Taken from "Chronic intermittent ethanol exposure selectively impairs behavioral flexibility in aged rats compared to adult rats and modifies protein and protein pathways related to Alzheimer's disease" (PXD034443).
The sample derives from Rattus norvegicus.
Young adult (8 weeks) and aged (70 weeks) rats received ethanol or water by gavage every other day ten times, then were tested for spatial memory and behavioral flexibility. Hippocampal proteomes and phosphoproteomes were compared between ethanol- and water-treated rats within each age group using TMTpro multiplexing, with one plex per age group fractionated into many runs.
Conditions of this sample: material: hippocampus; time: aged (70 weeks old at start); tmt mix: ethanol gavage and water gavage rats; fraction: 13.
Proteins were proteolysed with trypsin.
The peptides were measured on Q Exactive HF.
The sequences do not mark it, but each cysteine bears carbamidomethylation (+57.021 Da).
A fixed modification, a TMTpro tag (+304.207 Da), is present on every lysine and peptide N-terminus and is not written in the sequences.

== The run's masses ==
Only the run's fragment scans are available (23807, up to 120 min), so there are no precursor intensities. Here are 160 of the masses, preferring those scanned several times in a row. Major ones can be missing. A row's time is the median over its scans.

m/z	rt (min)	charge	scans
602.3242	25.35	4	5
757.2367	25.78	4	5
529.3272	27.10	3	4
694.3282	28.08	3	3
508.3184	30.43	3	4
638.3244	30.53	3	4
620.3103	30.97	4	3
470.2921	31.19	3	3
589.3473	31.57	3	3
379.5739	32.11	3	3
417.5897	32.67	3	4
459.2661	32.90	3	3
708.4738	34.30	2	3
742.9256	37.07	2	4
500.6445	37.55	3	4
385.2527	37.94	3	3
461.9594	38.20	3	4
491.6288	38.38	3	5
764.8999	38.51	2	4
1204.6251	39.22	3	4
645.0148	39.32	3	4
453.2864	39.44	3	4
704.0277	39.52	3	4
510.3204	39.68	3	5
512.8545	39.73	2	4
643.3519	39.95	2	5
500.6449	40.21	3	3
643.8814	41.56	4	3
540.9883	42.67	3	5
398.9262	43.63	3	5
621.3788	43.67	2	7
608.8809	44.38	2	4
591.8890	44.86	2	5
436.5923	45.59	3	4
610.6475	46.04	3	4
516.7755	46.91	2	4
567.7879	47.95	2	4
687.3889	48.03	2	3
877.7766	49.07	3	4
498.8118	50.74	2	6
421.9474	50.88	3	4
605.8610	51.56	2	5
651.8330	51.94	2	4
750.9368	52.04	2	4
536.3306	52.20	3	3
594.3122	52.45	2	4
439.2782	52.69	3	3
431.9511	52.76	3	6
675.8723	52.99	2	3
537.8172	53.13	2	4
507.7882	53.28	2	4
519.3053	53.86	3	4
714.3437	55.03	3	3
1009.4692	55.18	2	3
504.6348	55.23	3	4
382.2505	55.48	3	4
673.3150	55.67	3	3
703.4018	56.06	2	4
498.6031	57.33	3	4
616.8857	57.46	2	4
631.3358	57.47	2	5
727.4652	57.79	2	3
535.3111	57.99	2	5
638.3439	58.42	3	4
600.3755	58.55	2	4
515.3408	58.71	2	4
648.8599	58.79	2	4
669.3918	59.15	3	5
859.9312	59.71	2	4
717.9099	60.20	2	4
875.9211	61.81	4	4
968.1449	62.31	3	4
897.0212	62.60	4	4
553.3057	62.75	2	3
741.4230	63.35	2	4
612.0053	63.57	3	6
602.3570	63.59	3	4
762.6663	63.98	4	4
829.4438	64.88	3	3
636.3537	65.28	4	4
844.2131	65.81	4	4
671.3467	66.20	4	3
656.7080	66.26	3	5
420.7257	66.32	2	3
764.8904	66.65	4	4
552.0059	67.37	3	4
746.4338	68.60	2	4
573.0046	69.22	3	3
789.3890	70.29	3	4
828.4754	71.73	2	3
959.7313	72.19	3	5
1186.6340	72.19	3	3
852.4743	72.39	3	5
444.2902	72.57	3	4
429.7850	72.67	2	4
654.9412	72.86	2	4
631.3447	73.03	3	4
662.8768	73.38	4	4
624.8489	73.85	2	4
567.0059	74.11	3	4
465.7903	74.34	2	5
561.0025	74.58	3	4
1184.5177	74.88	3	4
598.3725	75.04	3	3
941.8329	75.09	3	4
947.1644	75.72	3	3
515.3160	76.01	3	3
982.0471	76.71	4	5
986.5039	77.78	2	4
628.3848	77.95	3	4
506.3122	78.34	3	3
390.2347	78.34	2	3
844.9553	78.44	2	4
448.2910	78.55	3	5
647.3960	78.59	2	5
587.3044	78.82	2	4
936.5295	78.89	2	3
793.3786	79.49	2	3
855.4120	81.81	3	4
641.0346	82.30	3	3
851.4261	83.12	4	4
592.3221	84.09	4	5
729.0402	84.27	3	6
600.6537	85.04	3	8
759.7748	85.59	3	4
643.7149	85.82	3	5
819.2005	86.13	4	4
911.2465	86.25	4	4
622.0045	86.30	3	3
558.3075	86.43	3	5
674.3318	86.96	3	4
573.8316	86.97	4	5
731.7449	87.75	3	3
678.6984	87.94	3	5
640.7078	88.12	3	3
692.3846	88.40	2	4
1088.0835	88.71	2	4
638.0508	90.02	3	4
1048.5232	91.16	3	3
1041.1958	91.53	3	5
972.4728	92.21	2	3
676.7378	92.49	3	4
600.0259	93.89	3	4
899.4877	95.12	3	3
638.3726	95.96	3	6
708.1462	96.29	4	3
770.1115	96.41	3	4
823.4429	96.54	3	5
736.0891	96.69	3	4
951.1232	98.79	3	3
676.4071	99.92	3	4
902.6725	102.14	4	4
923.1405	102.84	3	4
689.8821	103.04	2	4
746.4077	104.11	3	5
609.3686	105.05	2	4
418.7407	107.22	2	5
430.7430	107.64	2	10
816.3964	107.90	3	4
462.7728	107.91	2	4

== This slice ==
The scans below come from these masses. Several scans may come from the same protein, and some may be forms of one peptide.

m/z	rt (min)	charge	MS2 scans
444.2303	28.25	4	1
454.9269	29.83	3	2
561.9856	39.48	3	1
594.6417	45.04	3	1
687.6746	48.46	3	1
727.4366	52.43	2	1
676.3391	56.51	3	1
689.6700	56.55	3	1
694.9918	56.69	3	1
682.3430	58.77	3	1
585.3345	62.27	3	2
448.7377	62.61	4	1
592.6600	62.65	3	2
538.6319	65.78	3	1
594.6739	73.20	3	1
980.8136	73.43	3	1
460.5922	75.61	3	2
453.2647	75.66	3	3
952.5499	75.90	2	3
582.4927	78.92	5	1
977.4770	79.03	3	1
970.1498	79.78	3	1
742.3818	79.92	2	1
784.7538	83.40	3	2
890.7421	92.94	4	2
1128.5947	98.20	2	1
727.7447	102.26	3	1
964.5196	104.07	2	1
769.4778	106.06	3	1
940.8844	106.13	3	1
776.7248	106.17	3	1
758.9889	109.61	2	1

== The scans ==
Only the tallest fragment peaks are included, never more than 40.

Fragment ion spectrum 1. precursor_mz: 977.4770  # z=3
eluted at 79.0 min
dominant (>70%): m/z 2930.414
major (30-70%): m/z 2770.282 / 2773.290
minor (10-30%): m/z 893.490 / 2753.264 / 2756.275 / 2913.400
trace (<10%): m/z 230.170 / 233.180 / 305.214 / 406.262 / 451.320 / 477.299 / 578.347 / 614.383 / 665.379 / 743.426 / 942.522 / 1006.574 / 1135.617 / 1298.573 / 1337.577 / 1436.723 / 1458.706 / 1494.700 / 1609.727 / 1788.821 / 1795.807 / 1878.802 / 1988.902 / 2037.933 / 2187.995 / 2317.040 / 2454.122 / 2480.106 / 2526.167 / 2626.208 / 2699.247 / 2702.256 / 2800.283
Putative IDs:
1. TATSLDLEWDNSEAEAQEYK + a sodium ion in place of a proton (+21.982 Da) (site open) | 90%
Peak identities:
cleaved tag: 305.21
b1: 406.26
y1: 451.32
b2: 477.30
b3: 578.35
y2: 614.38
b4: 665.38
y3: 743.43
b6: 893.49
y5: 942.52
b7: 1006.57
b8: 1135.62
b10: 1458.71
y11: 1609.73
b13: 1788.82
y12: 1795.81
b15: 1988.90
y14: 2037.93
b17: 2188.00
b18: 2317.04
y18: 2454.12
b19: 2480.11
prec: 2930.41

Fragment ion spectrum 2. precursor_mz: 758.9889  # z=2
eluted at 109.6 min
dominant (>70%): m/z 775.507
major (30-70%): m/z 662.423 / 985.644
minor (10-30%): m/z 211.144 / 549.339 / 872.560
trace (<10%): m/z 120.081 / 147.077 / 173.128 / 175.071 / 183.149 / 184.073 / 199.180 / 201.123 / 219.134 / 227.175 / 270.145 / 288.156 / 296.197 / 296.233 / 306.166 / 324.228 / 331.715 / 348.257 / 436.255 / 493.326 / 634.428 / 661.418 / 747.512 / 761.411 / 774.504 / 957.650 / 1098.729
Putative IDs:
1. MLILPLIISSL | 99%
Peak identities:
internal SS-CO: 147.08
internal SS: 175.07
internal LP-CO: 183.15
internal LI-CO: 199.18
y2-H2O: 201.12
internal LP: 211.14
y2: 219.13
internal LI: 227.18
y3-H2O: 288.16
y3: 306.17
internal ILP: 324.23
b1: 436.26
b2: 549.34
a3: 634.43
b3: 662.42
a4: 747.51
b4: 775.51
b5: 872.56
a6: 957.65
b6: 985.64
b7: 1098.73

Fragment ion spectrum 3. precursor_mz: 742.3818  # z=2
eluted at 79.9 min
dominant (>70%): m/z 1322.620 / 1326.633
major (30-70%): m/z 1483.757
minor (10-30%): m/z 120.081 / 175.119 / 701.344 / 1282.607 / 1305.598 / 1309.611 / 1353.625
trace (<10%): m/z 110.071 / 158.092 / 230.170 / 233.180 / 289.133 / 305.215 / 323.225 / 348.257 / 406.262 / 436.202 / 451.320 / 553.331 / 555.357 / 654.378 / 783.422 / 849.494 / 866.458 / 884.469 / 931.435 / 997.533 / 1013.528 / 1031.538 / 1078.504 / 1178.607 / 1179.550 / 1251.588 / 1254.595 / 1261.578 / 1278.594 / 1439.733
Putative IDs:
1. TFTETFFMR | 99%
Peak identities:
F immonium: 120.08
y1-NH3: 158.09
y1: 175.12
y2-NH3: 289.13
cleaved tag: 305.22
b1: 406.26
y3-NH3: 436.20
b2: 553.33
b3: 654.38
y5: 701.34
b4: 783.42
b5-H2O: 866.46
b5: 884.47
y7: 931.44
b6-H2O: 1013.53
b6: 1031.54
y8: 1078.50
b7: 1178.61
prec: 1483.76

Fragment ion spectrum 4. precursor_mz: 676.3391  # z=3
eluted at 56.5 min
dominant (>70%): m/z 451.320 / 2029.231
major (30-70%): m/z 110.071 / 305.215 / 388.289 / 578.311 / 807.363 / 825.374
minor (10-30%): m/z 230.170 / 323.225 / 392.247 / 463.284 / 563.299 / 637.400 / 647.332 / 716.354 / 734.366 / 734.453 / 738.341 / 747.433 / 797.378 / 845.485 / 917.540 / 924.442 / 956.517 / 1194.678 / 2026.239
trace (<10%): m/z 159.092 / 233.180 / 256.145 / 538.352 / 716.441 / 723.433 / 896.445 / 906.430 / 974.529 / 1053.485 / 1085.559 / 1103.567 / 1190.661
Putative IDs:
1. SADCSVEEE[-18.0106]PWK | 65%
2. SADCSVEE[-18.0106]EPWK | 20%
Same sequence; the site is what is uncertain.
Peak identities (top candidate):
W immonium: 159.09
cleaved tag: 305.22
b1: 392.25
y1: 451.32
b2: 463.28
b3: 578.31
y2: 637.40
y9-H2O++: 716.35
y3-H2O: 716.44
y3: 734.45
b4: 738.34
a5: 797.38
b5-H2O: 807.36
b5: 825.37
y4: 845.49
a6: 896.45
b6-H2O: 906.43
b6: 924.44
y5-H2O: 956.52
y5: 974.53
b7: 1053.49
y6-H2O: 1085.56
y6: 1103.57

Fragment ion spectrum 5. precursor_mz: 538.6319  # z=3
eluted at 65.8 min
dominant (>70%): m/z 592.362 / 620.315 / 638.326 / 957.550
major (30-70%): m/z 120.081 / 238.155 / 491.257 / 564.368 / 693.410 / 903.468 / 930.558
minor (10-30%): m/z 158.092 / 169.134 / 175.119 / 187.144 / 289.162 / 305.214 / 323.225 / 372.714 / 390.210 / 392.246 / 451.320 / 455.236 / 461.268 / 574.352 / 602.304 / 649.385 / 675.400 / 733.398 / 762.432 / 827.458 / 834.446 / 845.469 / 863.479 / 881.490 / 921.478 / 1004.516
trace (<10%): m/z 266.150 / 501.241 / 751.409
Putative IDs: unknown

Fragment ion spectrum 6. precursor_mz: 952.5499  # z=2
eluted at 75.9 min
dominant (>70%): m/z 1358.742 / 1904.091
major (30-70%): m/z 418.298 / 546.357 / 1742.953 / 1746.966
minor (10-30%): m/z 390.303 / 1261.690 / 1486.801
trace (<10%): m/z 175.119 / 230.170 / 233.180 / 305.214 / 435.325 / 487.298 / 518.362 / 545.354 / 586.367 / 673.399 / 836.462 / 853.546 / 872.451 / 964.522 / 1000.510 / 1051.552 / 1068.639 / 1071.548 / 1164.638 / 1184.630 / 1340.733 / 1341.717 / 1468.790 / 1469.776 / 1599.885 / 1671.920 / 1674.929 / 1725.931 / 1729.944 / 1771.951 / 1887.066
Putative IDs:
1. LQPPLSQYSVQALR | 99%
Peak identities:
y1: 175.12
cleaved tag: 305.21
a1: 390.30
b1: 418.30
y4: 487.30
a2: 518.36
b2: 546.36
y5: 586.37
y6: 673.40
y7: 836.46
b5: 853.55
y8: 964.52
y9: 1051.55
b7: 1068.64
y10: 1164.64
y11: 1261.69
y12-H2O: 1340.73
y12-NH3: 1341.72
y12: 1358.74
y13-H2O: 1468.79
y13-NH3: 1469.78
y13: 1486.80
prec: 1904.09

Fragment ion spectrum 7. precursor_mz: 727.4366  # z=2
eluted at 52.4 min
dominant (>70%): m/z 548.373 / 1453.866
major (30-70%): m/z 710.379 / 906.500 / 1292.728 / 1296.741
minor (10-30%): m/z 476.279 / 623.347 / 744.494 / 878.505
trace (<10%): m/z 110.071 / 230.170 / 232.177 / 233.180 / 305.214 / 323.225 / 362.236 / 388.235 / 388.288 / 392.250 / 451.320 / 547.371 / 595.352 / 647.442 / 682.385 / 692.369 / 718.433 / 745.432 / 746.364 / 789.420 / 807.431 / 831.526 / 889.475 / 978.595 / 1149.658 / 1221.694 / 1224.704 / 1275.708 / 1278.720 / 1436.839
Putative IDs:
1. GNFSPVPK | 99%
Peak identities:
cleaved tag: 305.21
b1: 362.24
y1: 451.32
b2: 476.28
y2: 548.37
a3: 595.35
b3: 623.35
y3: 647.44
a4: 682.39
b4-H2O: 692.37
b4: 710.38
prec-H2O++: 718.43
y4: 744.49
b5-H2O: 789.42
b5: 807.43
y5: 831.53
a6: 878.51
b6-NH3: 889.48
b6: 906.50
y6: 978.60
prec: 1453.87

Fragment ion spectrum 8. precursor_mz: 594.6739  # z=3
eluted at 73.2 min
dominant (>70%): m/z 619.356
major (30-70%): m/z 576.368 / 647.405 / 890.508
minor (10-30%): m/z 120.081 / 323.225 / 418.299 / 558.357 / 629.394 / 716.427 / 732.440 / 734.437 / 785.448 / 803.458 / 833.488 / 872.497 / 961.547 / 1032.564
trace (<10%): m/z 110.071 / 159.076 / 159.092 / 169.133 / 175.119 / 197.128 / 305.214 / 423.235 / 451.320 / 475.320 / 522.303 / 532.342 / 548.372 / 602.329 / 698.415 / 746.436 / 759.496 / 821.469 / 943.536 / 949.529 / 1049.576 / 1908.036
Putative IDs:
1. LGTASSAGTLPVTFR | 99%
Peak identities:
F immonium: 120.08
internal GT: 159.08
internal PV-CO: 169.13
y1: 175.12
internal PV: 197.13
cleaved tag: 305.21
b1: 418.30
y3: 423.24
b2: 475.32
y4: 522.30
a3: 548.37
b3-H2O: 558.36
b3: 576.37
y5-NH3: 602.33
y5: 619.36
b4-H2O: 629.39
b4: 647.41
b5-H2O: 716.43
y6: 732.44
b5: 734.44
b6-H2O: 803.46
b6: 821.47
y7: 833.49
y8-H2O: 872.50
y8: 890.51
y9-H2O: 943.54
b8: 949.53
y9: 961.55
b9-H2O: 1032.56

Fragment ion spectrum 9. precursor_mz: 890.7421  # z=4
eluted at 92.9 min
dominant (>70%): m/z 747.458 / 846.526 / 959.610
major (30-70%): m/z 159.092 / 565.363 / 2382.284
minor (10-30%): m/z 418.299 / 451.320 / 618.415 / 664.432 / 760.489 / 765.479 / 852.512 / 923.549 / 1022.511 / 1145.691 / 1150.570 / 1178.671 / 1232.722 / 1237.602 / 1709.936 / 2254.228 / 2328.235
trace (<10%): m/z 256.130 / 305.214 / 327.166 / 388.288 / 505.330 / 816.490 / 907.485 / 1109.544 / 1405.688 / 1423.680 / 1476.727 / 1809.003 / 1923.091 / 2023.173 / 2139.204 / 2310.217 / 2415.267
Putative IDs:
1. LSLEVIWSPFDKDDQPSAASTVNK | 99%
Peak identities:
W immonium: 159.09
internal PSA: 256.13
cleaved tag: 305.21
internal PSAA: 327.17
b1: 418.30
y1: 451.32
b2: 505.33
y2: 565.36
b3: 618.42
y3: 664.43
b4: 747.46
y4: 765.48
b5: 846.53
y5: 852.51
internal PFDKD: 907.49
y6: 923.55
b6: 959.61
internal PFDKDD: 1022.51
b7: 1145.69
y9: 1178.67
b8: 1232.72
b13: 2139.20
b14: 2254.23
y16-H2O: 2310.22
y16: 2328.24
b15: 2382.28
y17: 2415.27

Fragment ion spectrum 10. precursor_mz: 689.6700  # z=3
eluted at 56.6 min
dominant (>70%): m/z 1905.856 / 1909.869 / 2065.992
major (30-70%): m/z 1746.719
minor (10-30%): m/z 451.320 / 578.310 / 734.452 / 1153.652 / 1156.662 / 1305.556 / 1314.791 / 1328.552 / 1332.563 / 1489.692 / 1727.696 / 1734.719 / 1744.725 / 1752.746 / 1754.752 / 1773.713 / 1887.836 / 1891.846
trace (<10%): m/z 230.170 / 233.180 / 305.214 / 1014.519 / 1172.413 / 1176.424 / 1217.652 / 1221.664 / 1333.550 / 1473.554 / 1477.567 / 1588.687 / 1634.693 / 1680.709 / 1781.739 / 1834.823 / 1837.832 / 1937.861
Putative IDs:
1. SADCSVEEEPWK plus a sodium ion in place of a proton (+21.982 Da), site not determined | 40%
Peak identities:
cleaved tag: 305.21
y1: 451.32
b3: 578.31
y3: 734.45
y5: 1014.52
a9: 1305.56
b9: 1333.55
y9: 1489.69

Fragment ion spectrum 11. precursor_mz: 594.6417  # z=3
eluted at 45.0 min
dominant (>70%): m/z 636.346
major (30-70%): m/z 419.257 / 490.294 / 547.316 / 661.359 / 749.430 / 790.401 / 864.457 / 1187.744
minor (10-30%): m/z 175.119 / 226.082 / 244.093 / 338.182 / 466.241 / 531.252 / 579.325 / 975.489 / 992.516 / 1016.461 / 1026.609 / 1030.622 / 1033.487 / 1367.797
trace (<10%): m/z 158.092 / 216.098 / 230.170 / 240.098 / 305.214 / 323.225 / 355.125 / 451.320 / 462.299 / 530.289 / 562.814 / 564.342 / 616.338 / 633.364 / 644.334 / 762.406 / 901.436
Putative IDs:
1. NAGNEQDLGIQYR | 99%
Peak identities:
y1-NH3: 158.09
y1: 175.12
internal NE-CO: 216.10
internal NE-H2O: 226.08
internal NE: 244.09
cleaved tag: 305.21
y2: 338.18
b1: 419.26
a2: 462.30
y3: 466.24
b2: 490.29
b3-NH3: 530.29
b3: 547.32
y4: 579.33
a4: 633.36
y5: 636.35
b4-NH3: 644.33
b4: 661.36
y6: 749.43
a5: 762.41
b5: 790.40
y7: 864.46
b6-NH3: 901.44
y8-NH3: 975.49
y8: 992.52
b7-NH3: 1016.46
b7: 1033.49

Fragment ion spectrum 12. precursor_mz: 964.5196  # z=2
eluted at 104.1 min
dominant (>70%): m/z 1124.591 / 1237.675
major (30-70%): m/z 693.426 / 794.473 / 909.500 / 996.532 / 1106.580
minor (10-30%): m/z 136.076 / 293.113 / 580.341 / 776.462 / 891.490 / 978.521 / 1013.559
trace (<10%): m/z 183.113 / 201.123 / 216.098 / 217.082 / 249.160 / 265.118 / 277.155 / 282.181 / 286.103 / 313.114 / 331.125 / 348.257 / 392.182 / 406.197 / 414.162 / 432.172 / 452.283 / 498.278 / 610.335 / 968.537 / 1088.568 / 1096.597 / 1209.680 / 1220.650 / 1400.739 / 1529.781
Putative IDs: none found

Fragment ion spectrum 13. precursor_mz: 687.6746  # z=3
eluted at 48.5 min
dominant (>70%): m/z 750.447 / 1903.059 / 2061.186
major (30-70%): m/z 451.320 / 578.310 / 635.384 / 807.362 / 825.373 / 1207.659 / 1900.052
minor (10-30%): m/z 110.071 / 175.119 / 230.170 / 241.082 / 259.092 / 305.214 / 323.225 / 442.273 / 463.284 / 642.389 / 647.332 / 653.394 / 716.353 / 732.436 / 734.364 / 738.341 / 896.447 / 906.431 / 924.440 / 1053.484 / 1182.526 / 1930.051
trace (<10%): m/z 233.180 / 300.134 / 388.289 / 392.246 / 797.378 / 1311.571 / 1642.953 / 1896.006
Putative IDs:
1. SADCSVEEEPW[+15.9949]K | 90%
Peak identities:
internal EE-H2O: 241.08
internal EE: 259.09
internal PW[+15.9949]: 300.13
cleaved tag: 305.21
b1: 392.25
y1: 451.32
b2: 463.28
b3: 578.31
y2-H2O: 635.38
y2: 653.39
y3-H2O: 732.44
b4: 738.34
y3: 750.45
a5: 797.38
b5-H2O: 807.36
b5: 825.37
a6: 896.45
b6-H2O: 906.43
b6: 924.44
b7: 1053.48
b8: 1182.53
b9: 1311.57

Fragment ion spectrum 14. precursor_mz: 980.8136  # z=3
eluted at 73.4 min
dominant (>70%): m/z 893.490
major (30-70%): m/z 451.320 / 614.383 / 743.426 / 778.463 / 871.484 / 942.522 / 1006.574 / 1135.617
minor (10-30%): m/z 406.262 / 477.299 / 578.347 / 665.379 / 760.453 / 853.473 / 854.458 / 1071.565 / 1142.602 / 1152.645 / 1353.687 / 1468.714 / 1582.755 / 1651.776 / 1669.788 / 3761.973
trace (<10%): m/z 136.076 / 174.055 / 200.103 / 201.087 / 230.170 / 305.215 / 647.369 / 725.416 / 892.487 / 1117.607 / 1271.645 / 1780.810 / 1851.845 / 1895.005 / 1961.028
Against scan 1, this peptide measures about 10.01 Da heavier. Recurring here: scan 1's b4, b6, b7, b8, y1, y2, y3 and y5. Shifted by that mass: scan 1's b10 to 1468.71.
Putative IDs:
1. TATSLDLEW[+31.9898]DNSEAEAQEYK | 90%
Peak identities:
Y immonium: 136.08
internal AQ: 200.10
internal EA: 201.09
cleaved tag: 305.22
b1: 406.26
y1: 451.32
b2: 477.30
b3: 578.35
y2: 614.38
b4-H2O: 647.37
b4: 665.38
y3-H2O: 725.42
y3: 743.43
b5-H2O: 760.45
b5: 778.46
y4-H2O: 853.47
y4-NH3: 854.46
y4: 871.48
b6: 893.49
y5: 942.52
b7: 1006.57
y6: 1071.57
b8-H2O: 1117.61
b8: 1135.62
y7: 1142.60
y8: 1271.65
b9: 1353.69
b10: 1468.71
b11: 1582.76
b12-H2O: 1651.78
b12: 1669.79
b13-H2O: 1780.81
b14-H2O: 1851.85

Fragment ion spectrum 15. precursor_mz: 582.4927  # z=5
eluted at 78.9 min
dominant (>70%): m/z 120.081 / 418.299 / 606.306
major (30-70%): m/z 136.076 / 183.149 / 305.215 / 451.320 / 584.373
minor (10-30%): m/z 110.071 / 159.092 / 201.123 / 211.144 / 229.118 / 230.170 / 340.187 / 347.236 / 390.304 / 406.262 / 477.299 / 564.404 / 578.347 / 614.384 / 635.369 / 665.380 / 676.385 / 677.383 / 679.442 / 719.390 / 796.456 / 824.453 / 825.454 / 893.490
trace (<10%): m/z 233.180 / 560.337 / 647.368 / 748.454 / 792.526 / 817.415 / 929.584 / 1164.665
Compared with scan 1, the neutral mass is about 21.98 Da lighter. Recurring here: scan 1's b1, b2, b3, b4, b6, y1 and y2.
Putative IDs:
1. TATSLDLEWDNSEAEAQEYK | 90%
Peak identities:
Y immonium: 136.08
W immonium: 159.09
cleaved tag: 305.22
b1: 406.26
y1: 451.32
b2: 477.30
b3-H2O: 560.34
b3: 578.35
y2: 614.38
b4-H2O: 647.37
b4: 665.38
b6: 893.49

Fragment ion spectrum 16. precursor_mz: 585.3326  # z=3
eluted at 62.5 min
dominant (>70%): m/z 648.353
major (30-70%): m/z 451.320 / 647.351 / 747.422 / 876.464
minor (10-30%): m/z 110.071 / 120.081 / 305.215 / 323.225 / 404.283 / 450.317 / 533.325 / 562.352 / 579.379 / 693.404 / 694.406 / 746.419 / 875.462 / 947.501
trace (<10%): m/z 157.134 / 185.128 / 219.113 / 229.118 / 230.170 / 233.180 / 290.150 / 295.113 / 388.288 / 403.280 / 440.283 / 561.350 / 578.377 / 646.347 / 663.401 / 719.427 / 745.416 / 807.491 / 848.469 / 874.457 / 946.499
Putative IDs:
1. VEDVEALDQK | 99%
Peak identities:
internal AL-CO: 157.13
internal AL: 185.13
internal VE: 229.12
cleaved tag: 305.22
b1: 404.28
y1: 451.32
b2: 533.33
y2-NH3: 562.35
y2: 579.38
b3: 648.35
y3: 694.41
a4: 719.43
b4: 747.42
y4: 807.49
a5: 848.47
b5: 876.46
b6: 947.50

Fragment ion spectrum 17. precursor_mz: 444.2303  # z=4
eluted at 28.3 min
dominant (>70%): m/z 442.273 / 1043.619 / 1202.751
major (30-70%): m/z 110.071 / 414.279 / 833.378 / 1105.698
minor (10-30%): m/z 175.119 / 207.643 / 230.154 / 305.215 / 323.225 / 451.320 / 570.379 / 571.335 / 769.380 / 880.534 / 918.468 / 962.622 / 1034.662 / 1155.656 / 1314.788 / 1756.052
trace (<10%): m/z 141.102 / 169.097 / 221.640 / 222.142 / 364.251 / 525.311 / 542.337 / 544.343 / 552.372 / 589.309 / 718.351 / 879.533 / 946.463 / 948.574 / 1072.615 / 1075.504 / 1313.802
Putative IDs:
1. M[+15.9949]HEDIEM[+15.9949]TK | 80%
2. HM[+15.9949]EDIEM[+15.9949]TK | 10%
The peaks leave doubt about the order of one residue pair.
Peak identities (top candidate):
H immonium: 110.07
cleaved tag: 305.22
y1: 451.32
b2-CH4SO: 525.31
y2: 552.37
b2: 589.31
b3: 718.35
b4-CH4SO: 769.38
b4: 833.38
a5: 918.47
b5: 946.46
b6: 1075.50

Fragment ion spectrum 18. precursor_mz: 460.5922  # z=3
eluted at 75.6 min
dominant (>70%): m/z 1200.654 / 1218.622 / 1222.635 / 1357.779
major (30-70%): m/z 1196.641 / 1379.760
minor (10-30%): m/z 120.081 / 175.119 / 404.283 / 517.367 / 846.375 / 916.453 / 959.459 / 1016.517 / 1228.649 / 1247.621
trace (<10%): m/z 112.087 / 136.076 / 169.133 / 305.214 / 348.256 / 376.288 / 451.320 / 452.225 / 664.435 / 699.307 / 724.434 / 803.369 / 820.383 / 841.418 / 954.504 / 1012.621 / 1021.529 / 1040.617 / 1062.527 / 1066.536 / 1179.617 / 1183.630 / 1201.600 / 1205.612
Putative IDs:
1. VIFLENYR and a sodium ion in place of a proton (+21.982 Da), position not fixed by the fragments | 90%
Peak identities:
R-NH3 immonium: 112.09
F immonium: 120.08
Y immonium: 136.08
y1: 175.12
cleaved tag: 305.21
a1: 376.29
b1: 404.28
y3: 452.23
b2: 517.37
b3: 664.44
y5-NH3: 699.31
y6-NH3: 846.38
y7-NH3: 959.46
prec: 1379.76

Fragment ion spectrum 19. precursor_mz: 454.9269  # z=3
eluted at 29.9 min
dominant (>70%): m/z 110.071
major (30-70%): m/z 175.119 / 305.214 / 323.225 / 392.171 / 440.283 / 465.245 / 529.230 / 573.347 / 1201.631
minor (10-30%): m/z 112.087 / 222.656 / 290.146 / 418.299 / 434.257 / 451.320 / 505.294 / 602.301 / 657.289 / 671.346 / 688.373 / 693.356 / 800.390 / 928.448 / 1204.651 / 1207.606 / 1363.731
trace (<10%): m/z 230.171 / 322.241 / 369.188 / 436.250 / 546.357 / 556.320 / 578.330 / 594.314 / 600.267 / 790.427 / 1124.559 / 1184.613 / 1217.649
Putative IDs:
1. LQEDEIRR | 99%
Peak identities:
R-NH3 immonium: 112.09
y1: 175.12
y3++: 222.66
cleaved tag: 305.21
b1: 418.30
b2: 546.36
y4-NH3: 556.32
y4: 573.35
y5-NH3: 671.35
y5: 688.37
b4: 790.43
y6-NH3: 800.39
y7-NH3: 928.45

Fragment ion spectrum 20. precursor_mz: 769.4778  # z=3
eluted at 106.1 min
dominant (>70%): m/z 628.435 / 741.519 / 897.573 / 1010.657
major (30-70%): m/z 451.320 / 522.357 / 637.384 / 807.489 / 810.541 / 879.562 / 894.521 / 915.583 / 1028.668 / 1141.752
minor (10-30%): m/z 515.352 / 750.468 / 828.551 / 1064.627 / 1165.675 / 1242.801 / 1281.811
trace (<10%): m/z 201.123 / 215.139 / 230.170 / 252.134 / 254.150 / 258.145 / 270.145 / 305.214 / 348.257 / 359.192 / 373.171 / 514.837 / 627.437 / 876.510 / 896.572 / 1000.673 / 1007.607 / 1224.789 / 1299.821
Putative IDs:
1. PLIISSLITGLSGLDAK | 99%
Peak identities:
internal IS: 201.12
internal IT: 215.14
internal GLS: 258.15
cleaved tag: 305.21
internal TGLS: 359.19
internal SGLD: 373.17
y1: 451.32
b2: 515.35
y2: 522.36
b3: 628.44
y3: 637.38
b4: 741.52
y4: 750.47
y5: 807.49
b5-H2O: 810.54
b5: 828.55
y6-H2O: 876.51
y6: 894.52
b6-H2O: 897.57
b6: 915.58
a7: 1000.67
y7: 1007.61
b7-H2O: 1010.66
b7: 1028.67
y8: 1064.63
b8: 1141.75
y9: 1165.68
b9-H2O: 1224.79
b9: 1242.80
b10-H2O: 1281.81
b10: 1299.82

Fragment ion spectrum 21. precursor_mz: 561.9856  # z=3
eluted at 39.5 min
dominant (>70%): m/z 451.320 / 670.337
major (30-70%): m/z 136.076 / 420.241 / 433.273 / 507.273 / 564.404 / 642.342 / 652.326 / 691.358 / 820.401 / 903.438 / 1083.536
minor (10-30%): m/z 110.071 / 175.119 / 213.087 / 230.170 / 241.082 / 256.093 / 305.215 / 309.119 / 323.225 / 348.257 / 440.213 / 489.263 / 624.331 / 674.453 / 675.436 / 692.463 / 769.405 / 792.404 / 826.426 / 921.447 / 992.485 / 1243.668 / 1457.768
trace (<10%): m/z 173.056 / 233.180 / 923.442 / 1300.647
Putative IDs:
1. QEEETAQLK | 99%
Peak identities:
cleaved tag: 305.22
b1: 433.27
y1: 451.32
y2: 564.40
y3-H2O: 674.45
y3-NH3: 675.44
b3: 691.36
y3: 692.46
a4: 792.40
b4: 820.40
b5-H2O: 903.44
b5: 921.45
b6: 992.49

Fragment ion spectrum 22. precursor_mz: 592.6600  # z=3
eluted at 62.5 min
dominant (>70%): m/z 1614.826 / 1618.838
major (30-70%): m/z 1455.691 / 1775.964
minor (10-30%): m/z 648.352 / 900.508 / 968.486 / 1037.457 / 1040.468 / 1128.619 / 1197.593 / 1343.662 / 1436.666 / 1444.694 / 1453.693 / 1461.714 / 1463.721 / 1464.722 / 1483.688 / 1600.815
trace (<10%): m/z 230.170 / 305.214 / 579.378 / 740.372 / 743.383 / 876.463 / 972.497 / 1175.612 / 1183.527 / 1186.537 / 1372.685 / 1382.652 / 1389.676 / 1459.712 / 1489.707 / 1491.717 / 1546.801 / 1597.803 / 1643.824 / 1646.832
Putative IDs:
1. VEDVEALDQK and a sodium ion in place of a proton (+21.982 Da), position not fixed by the fragments | 25%
Peak identities:
cleaved tag: 305.21
y2: 579.38
b3: 648.35
b5: 876.46
y5: 900.51
y7: 1128.62
b8: 1197.59
y9: 1372.69
prec: 1775.96

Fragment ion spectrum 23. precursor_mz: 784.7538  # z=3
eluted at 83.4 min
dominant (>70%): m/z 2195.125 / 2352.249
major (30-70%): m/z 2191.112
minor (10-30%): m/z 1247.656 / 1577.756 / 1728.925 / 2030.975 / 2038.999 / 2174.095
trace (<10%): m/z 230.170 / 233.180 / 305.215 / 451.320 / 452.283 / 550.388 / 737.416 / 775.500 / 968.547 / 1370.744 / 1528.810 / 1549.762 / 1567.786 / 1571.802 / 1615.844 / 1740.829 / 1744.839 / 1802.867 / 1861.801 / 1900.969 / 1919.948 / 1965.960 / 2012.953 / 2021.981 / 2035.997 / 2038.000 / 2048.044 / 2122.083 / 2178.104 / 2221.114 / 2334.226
Putative IDs: unidentified

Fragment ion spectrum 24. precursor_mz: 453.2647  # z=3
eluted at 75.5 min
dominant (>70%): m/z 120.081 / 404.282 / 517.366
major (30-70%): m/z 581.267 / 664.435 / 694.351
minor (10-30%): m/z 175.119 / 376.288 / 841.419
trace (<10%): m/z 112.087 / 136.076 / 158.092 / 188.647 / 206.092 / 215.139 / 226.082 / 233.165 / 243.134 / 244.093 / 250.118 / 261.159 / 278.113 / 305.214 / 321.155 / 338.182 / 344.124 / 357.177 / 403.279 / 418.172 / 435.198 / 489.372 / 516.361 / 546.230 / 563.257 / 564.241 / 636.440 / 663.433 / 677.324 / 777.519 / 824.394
Against scan 18, the neutral mass is about 21.98 Da lighter. Recurring here: scan 18's b1, b2, b3 and y1.
Putative IDs:
1. VIFLENYR | 99%
Peak identities:
R-NH3 immonium: 112.09
F immonium: 120.08
Y immonium: 136.08
y1-NH3: 158.09
y1: 175.12
internal LE-CO: 215.14
internal EN-H2O: 226.08
internal IF-CO: 233.17
internal LE: 243.13
internal EN: 244.09
internal NY-CO: 250.12
internal IF: 261.16
internal NY: 278.11
cleaved tag: 305.21
y2-NH3: 321.16
y2: 338.18
internal LEN: 357.18
a1: 376.29
b1: 404.28
y3-NH3: 435.20
a2: 489.37
b2: 517.37
y4-H2O: 563.26
y4-NH3: 564.24
y4: 581.27
a3: 636.44
b3: 664.44
y5-NH3: 677.32
y5: 694.35
b4: 777.52
y6-NH3: 824.39
y6: 841.42

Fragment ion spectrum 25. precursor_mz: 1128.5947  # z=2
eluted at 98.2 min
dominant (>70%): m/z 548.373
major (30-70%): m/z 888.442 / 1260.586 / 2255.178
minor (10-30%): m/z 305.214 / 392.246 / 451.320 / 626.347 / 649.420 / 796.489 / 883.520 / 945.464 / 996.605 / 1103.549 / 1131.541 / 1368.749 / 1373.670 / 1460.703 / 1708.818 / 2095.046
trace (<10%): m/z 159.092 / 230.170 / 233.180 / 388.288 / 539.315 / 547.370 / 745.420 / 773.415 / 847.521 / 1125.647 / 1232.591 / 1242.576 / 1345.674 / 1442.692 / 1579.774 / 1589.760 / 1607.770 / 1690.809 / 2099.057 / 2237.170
Putative IDs:
1. SFSFDGWEISFTPK | 99%
Peak identities:
W immonium: 159.09
cleaved tag: 305.21
b1: 392.25
y1: 451.32
b2: 539.32
y2: 548.37
b3: 626.35
y3: 649.42
a4: 745.42
b4: 773.42
y4: 796.49
y5: 883.52
b5: 888.44
b6: 945.46
y6: 996.61
a7: 1103.55
y7: 1125.65
b7: 1131.54
a8: 1232.59
b8-H2O: 1242.58
b8: 1260.59
a9: 1345.67
y9: 1368.75
b9: 1373.67
b10-H2O: 1442.69
b10: 1460.70
a11: 1579.77
b11-H2O: 1589.76
b11: 1607.77
b12-H2O: 1690.81
b12: 1708.82

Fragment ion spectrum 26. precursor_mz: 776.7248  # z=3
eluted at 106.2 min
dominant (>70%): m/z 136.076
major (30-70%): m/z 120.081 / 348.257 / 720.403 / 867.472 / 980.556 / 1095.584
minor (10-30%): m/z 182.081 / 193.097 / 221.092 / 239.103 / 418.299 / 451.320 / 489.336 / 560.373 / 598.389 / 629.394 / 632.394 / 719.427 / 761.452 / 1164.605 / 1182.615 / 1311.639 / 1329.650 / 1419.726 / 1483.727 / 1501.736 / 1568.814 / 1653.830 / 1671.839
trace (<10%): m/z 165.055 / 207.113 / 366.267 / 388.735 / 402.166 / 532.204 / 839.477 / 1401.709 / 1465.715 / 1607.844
Putative IDs:
1. LAACFLDSM[+15.9949]ATLGLAAYGY | 99%
Peak identities:
F immonium: 120.08
Y immonium: 136.08
y1: 182.08
y2-H2O: 221.09
y2: 239.10
y3: 402.17
b1: 418.30
b2: 489.34
b3: 560.37
b4: 720.40
a5: 839.48
b5: 867.47
b6: 980.56
b7: 1095.58
b8-H2O: 1164.61
b8: 1182.62
b9-H2O: 1311.64
b9: 1329.65
b11-H2O: 1483.73
b11: 1501.74
b13-CH4SO: 1607.84
b13-H2O: 1653.83
b13: 1671.84

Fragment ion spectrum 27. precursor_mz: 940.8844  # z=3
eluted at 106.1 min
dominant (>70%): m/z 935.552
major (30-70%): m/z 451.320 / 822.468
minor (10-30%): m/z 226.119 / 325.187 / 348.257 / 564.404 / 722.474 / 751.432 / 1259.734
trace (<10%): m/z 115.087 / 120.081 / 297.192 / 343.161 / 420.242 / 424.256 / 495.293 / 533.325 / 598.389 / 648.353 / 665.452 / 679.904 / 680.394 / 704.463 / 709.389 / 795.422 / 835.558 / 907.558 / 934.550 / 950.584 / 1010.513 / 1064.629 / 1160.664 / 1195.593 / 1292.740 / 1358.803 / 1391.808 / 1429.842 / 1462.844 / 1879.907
Putative IDs:
1. DLFAALPQVVAVDINDLGTIK | 99%
Peak identities:
F immonium: 120.08
internal PQ: 226.12
internal PQV: 325.19
internal DIN: 343.16
b1: 420.24
internal PQVV: 424.26
y1: 451.32
internal PQVVA: 495.29
b2: 533.33
y2: 564.40
y3: 665.45
b3: 680.39
y4-H2O: 704.46
y4: 722.47
b4: 751.43
b5: 822.47
y5: 835.56
a6: 907.56
y15-H2O++: 934.55
b6: 935.55
y6: 950.58
y7: 1064.63
b8: 1160.66
b9: 1259.73
y9: 1292.74
b10: 1358.80
y10: 1391.81
b11: 1429.84
y11: 1462.84

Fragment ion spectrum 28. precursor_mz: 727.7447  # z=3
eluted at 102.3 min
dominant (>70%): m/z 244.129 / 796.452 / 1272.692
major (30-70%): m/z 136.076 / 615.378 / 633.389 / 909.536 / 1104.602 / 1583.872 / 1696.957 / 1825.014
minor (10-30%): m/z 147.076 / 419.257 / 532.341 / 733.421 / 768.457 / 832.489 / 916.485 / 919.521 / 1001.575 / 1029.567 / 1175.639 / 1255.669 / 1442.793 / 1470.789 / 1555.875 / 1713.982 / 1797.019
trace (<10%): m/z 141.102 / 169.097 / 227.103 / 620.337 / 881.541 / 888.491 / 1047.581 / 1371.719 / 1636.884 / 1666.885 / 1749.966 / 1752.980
Putative IDs: unknown

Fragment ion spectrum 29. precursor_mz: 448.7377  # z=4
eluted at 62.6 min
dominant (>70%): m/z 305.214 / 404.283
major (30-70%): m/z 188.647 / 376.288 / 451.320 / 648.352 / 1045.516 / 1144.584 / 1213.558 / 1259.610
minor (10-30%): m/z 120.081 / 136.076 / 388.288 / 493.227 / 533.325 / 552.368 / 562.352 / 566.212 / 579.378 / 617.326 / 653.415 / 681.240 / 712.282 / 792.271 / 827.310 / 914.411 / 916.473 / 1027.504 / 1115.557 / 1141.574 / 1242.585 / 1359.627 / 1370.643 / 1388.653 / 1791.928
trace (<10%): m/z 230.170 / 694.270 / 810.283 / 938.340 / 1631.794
Compared with scan 16, this peptide measures about 37.95 Da heavier. The peaks in common include that scan's b1, b2, b3, y1 and y2. Moved by the same mass: that scan's b5 to 914.41.
Putative IDs:
1. VEDVEALDQK plus a calcium ion in place of two protons (+37.947 Da), site not determined | 90%
Peak identities:
cleaved tag: 305.21
a1: 376.29
b1: 404.28
y1: 451.32
b2: 533.33
y2-NH3: 562.35
y2: 579.38
b3: 648.35
b5: 914.41
y6-H2O: 1027.50
y6: 1045.52
y7: 1144.58
b8: 1213.56
y8-NH3: 1242.59
y8: 1259.61
y9-H2O: 1370.64
y9: 1388.65
prec: 1791.93

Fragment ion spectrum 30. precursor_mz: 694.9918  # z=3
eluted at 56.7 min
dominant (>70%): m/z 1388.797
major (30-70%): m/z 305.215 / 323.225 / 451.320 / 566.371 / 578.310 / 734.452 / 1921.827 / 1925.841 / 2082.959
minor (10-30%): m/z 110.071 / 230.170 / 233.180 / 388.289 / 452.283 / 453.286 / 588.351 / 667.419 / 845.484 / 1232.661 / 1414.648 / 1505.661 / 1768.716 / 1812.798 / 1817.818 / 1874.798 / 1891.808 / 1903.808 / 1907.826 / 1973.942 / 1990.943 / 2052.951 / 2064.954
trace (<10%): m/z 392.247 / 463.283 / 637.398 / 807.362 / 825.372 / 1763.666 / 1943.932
Compared with scan 13, this peptide measures about 21.95 Da heavier. Recurring here: scan 13's b1, b2, b3, b5 and y1.
Putative IDs:
1. SADCSVEEEPWK and a calcium ion in place of two protons (+37.947 Da), position not fixed by the fragments | 90%
Peak identities:
cleaved tag: 305.22
b1: 392.25
y1: 451.32
b2: 463.28
b3: 578.31
y2: 637.40
y3: 734.45
b5-H2O: 807.36
b5: 825.37
y4-H2O: 845.48
y9: 1505.66
prec: 2082.96

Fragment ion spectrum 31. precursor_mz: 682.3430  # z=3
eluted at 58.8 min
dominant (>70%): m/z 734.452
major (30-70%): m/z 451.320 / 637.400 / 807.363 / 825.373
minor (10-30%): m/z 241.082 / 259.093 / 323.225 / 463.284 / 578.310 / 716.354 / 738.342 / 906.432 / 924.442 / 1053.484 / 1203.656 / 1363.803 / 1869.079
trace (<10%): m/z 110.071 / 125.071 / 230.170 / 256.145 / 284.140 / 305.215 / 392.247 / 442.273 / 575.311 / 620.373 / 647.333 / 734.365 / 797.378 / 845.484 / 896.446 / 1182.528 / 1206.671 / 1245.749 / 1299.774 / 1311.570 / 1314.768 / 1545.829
Compared with scan 13, this peptide measures about 15.99 Da lighter. Shared peaks include that scan's b3, b4, b5, b6, b7, b8, b9 and y1. Moved by the same mass: scan 13's y2 to 637.40, y3 to 734.45.
Putative IDs:
1. SADCSVEEEPWK | 99%
Peak identities:
internal EE-H2O: 241.08
internal PW-CO: 256.15
internal EE: 259.09
internal PW: 284.14
cleaved tag: 305.22
b1: 392.25
y1: 451.32
b2: 463.28
b3: 578.31
y2-NH3: 620.37
y2: 637.40
y9++: 734.37
y3: 734.45
b4: 738.34
a5: 797.38
b5-H2O: 807.36
b5: 825.37
y4-H2O: 845.48
a6: 896.45
b6-H2O: 906.43
b6: 924.44
b7: 1053.48
b8: 1182.53
b9: 1311.57

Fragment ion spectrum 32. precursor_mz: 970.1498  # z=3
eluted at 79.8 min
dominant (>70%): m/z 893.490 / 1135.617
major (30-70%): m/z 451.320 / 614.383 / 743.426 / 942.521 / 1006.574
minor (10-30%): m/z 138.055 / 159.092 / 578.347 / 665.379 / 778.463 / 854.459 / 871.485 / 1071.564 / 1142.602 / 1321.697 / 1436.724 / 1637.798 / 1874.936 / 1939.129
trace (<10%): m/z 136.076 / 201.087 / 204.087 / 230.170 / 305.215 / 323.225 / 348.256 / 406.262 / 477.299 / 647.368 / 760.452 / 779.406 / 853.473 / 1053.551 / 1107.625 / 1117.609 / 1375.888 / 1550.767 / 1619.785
Same neutral mass as scan 15, at another charge. Shared peaks include that scan's b1, b2, b3, b4, b6, y1 and y2.
Putative IDs:
1. TATSLDLEWDNSEAEAQEYK | 99%
Peak identities:
Y immonium: 136.08
W immonium: 159.09
internal EA: 201.09
cleaved tag: 305.22
b1: 406.26
y1: 451.32
b2: 477.30
b3: 578.35
y2: 614.38
b4-H2O: 647.37
b4: 665.38
y3: 743.43
b5-H2O: 760.45
b5: 778.46
y4-H2O: 853.47
y4-NH3: 854.46
y4: 871.49
b6: 893.49
y5: 942.52
b7: 1006.57
y6-H2O: 1053.55
y6: 1071.56
a8: 1107.63
b8-H2O: 1117.61
b8: 1135.62
y7: 1142.60
b9: 1321.70
b10: 1436.72
b11: 1550.77
b12-H2O: 1619.79
b12: 1637.80

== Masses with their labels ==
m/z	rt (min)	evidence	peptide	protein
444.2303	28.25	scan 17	M[+15.9949]HEDIEM[+15.9949]TK (uncertain)	Slc1a2, if the peptide is right
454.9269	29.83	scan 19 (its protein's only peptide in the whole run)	LQEDEIRR	Ubxn1 (rests on one peptide)
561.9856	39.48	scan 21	QEEETAQLK	Rabgap1l
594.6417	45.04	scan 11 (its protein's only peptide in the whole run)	NAGNEQDLGIQYR	Ctnna1 (rests on one peptide)
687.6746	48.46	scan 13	SADCSVEEEPW[+15.9949]K	Slc1a2
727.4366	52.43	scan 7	GNFSPVPK	Rabgap1l
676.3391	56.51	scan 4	SADCSVEEE[-18.0106]PWK (site uncertain)	Slc1a2
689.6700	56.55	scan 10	SADCSVEEEPWK and a sodium ion in place of a proton (+21.982 Da), position not fixed by the fragments (only a guess)	Slc1a2, if the peptide is right
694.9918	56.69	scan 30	SADCSVEEEPWK with a calcium ion in place of two protons (+37.947 Da) (unlocalised)	Slc1a2
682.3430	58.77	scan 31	SADCSVEEEPWK	Slc1a2
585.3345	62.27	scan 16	VEDVEALDQK	Pygb
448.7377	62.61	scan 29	VEDVEALDQK with a calcium ion in place of two protons (+37.947 Da); the site is not settled	Pygb
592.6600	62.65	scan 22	VEDVEALDQK with a sodium ion in place of a proton (+21.982 Da); the site is not settled (only a guess)	Pygb, if the peptide is right
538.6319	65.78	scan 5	unassigned	-
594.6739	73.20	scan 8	LGTASSAGTLPVTFR	Slc1a2
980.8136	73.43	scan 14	TATSLDLEW[+31.9898]DNSEAEAQEYK	Tnr
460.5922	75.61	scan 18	VIFLENYR with a sodium ion in place of a proton (+21.982 Da); the site is not settled	Pygb (or a close relative)
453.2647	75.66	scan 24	VIFLENYR	Pygb (or a close relative)
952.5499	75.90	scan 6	LQPPLSQYSVQALR	Tnr
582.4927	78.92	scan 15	TATSLDLEWDNSEAEAQEYK	Tnr
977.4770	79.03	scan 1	TATSLDLEWDNSEAEAQEYK + a sodium ion in place of a proton (+21.982 Da) (site open)	Tnr
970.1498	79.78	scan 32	TATSLDLEWDNSEAEAQEYK	Tnr
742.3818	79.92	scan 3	TFTETFFMR	Rabgap1l
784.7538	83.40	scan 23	unassigned	-
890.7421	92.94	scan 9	LSLEVIWSPFDKDDQPSAASTVNK	Ripor1
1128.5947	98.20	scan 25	SFSFDGWEISFTPK	Tnr
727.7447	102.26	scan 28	unassigned	-
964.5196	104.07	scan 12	unassigned	-
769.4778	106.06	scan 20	PLIISSLITGLSGLDAK	Slc1a2
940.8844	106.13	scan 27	DLFAALPQVVAVDINDLGTIK	Ripor1
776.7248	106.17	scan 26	LAACFLDSM[+15.9949]ATLGLAAYGY	Pygb (or a close relative)
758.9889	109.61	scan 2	MLILPLIISSL	Slc1a2

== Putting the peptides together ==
- Scans 1, 6, 14, 15, 25 and 32: 3 peptides of Tenascin-R (Tnr, Q05546). These scans cover residues 438-451, 551-564 and 605-624 of its 1356 residues.
- Scans 2, 4, 8, 13, 20, 30 and 31: 4 peptides of Excitatory amino acid transporter 2 (Slc1a2, P31596). These scans cover residues 91-111, 358-372 and 559-570 of its 573 residues. Scans 10 and 17 may belong here too.
- Scans 3, 7 and 21: 3 peptides of RAB GTPase activating protein 1-like (Rabgap1l, A0A8I6AXS5). These scans cover residues 289-296, 430-438 and 877-885 of its 1051 residues.
- Scans 9 and 27: 2 peptides of Rho family-interacting cell polarization regulator 1 (Ripor1, Q4FZU8). These scans cover residues 289-333 of its 1217 residues.
- Scans 16, 18, 24, 26 and 29: 3 peptides of Glycogen phosphorylase, brain form (Pygb, P53534). These scans cover residues 140-158, 643-650 and 716-725 of its 838 residues. 2 of the peptides could also come from a close relative. Scan 22 may belong here too.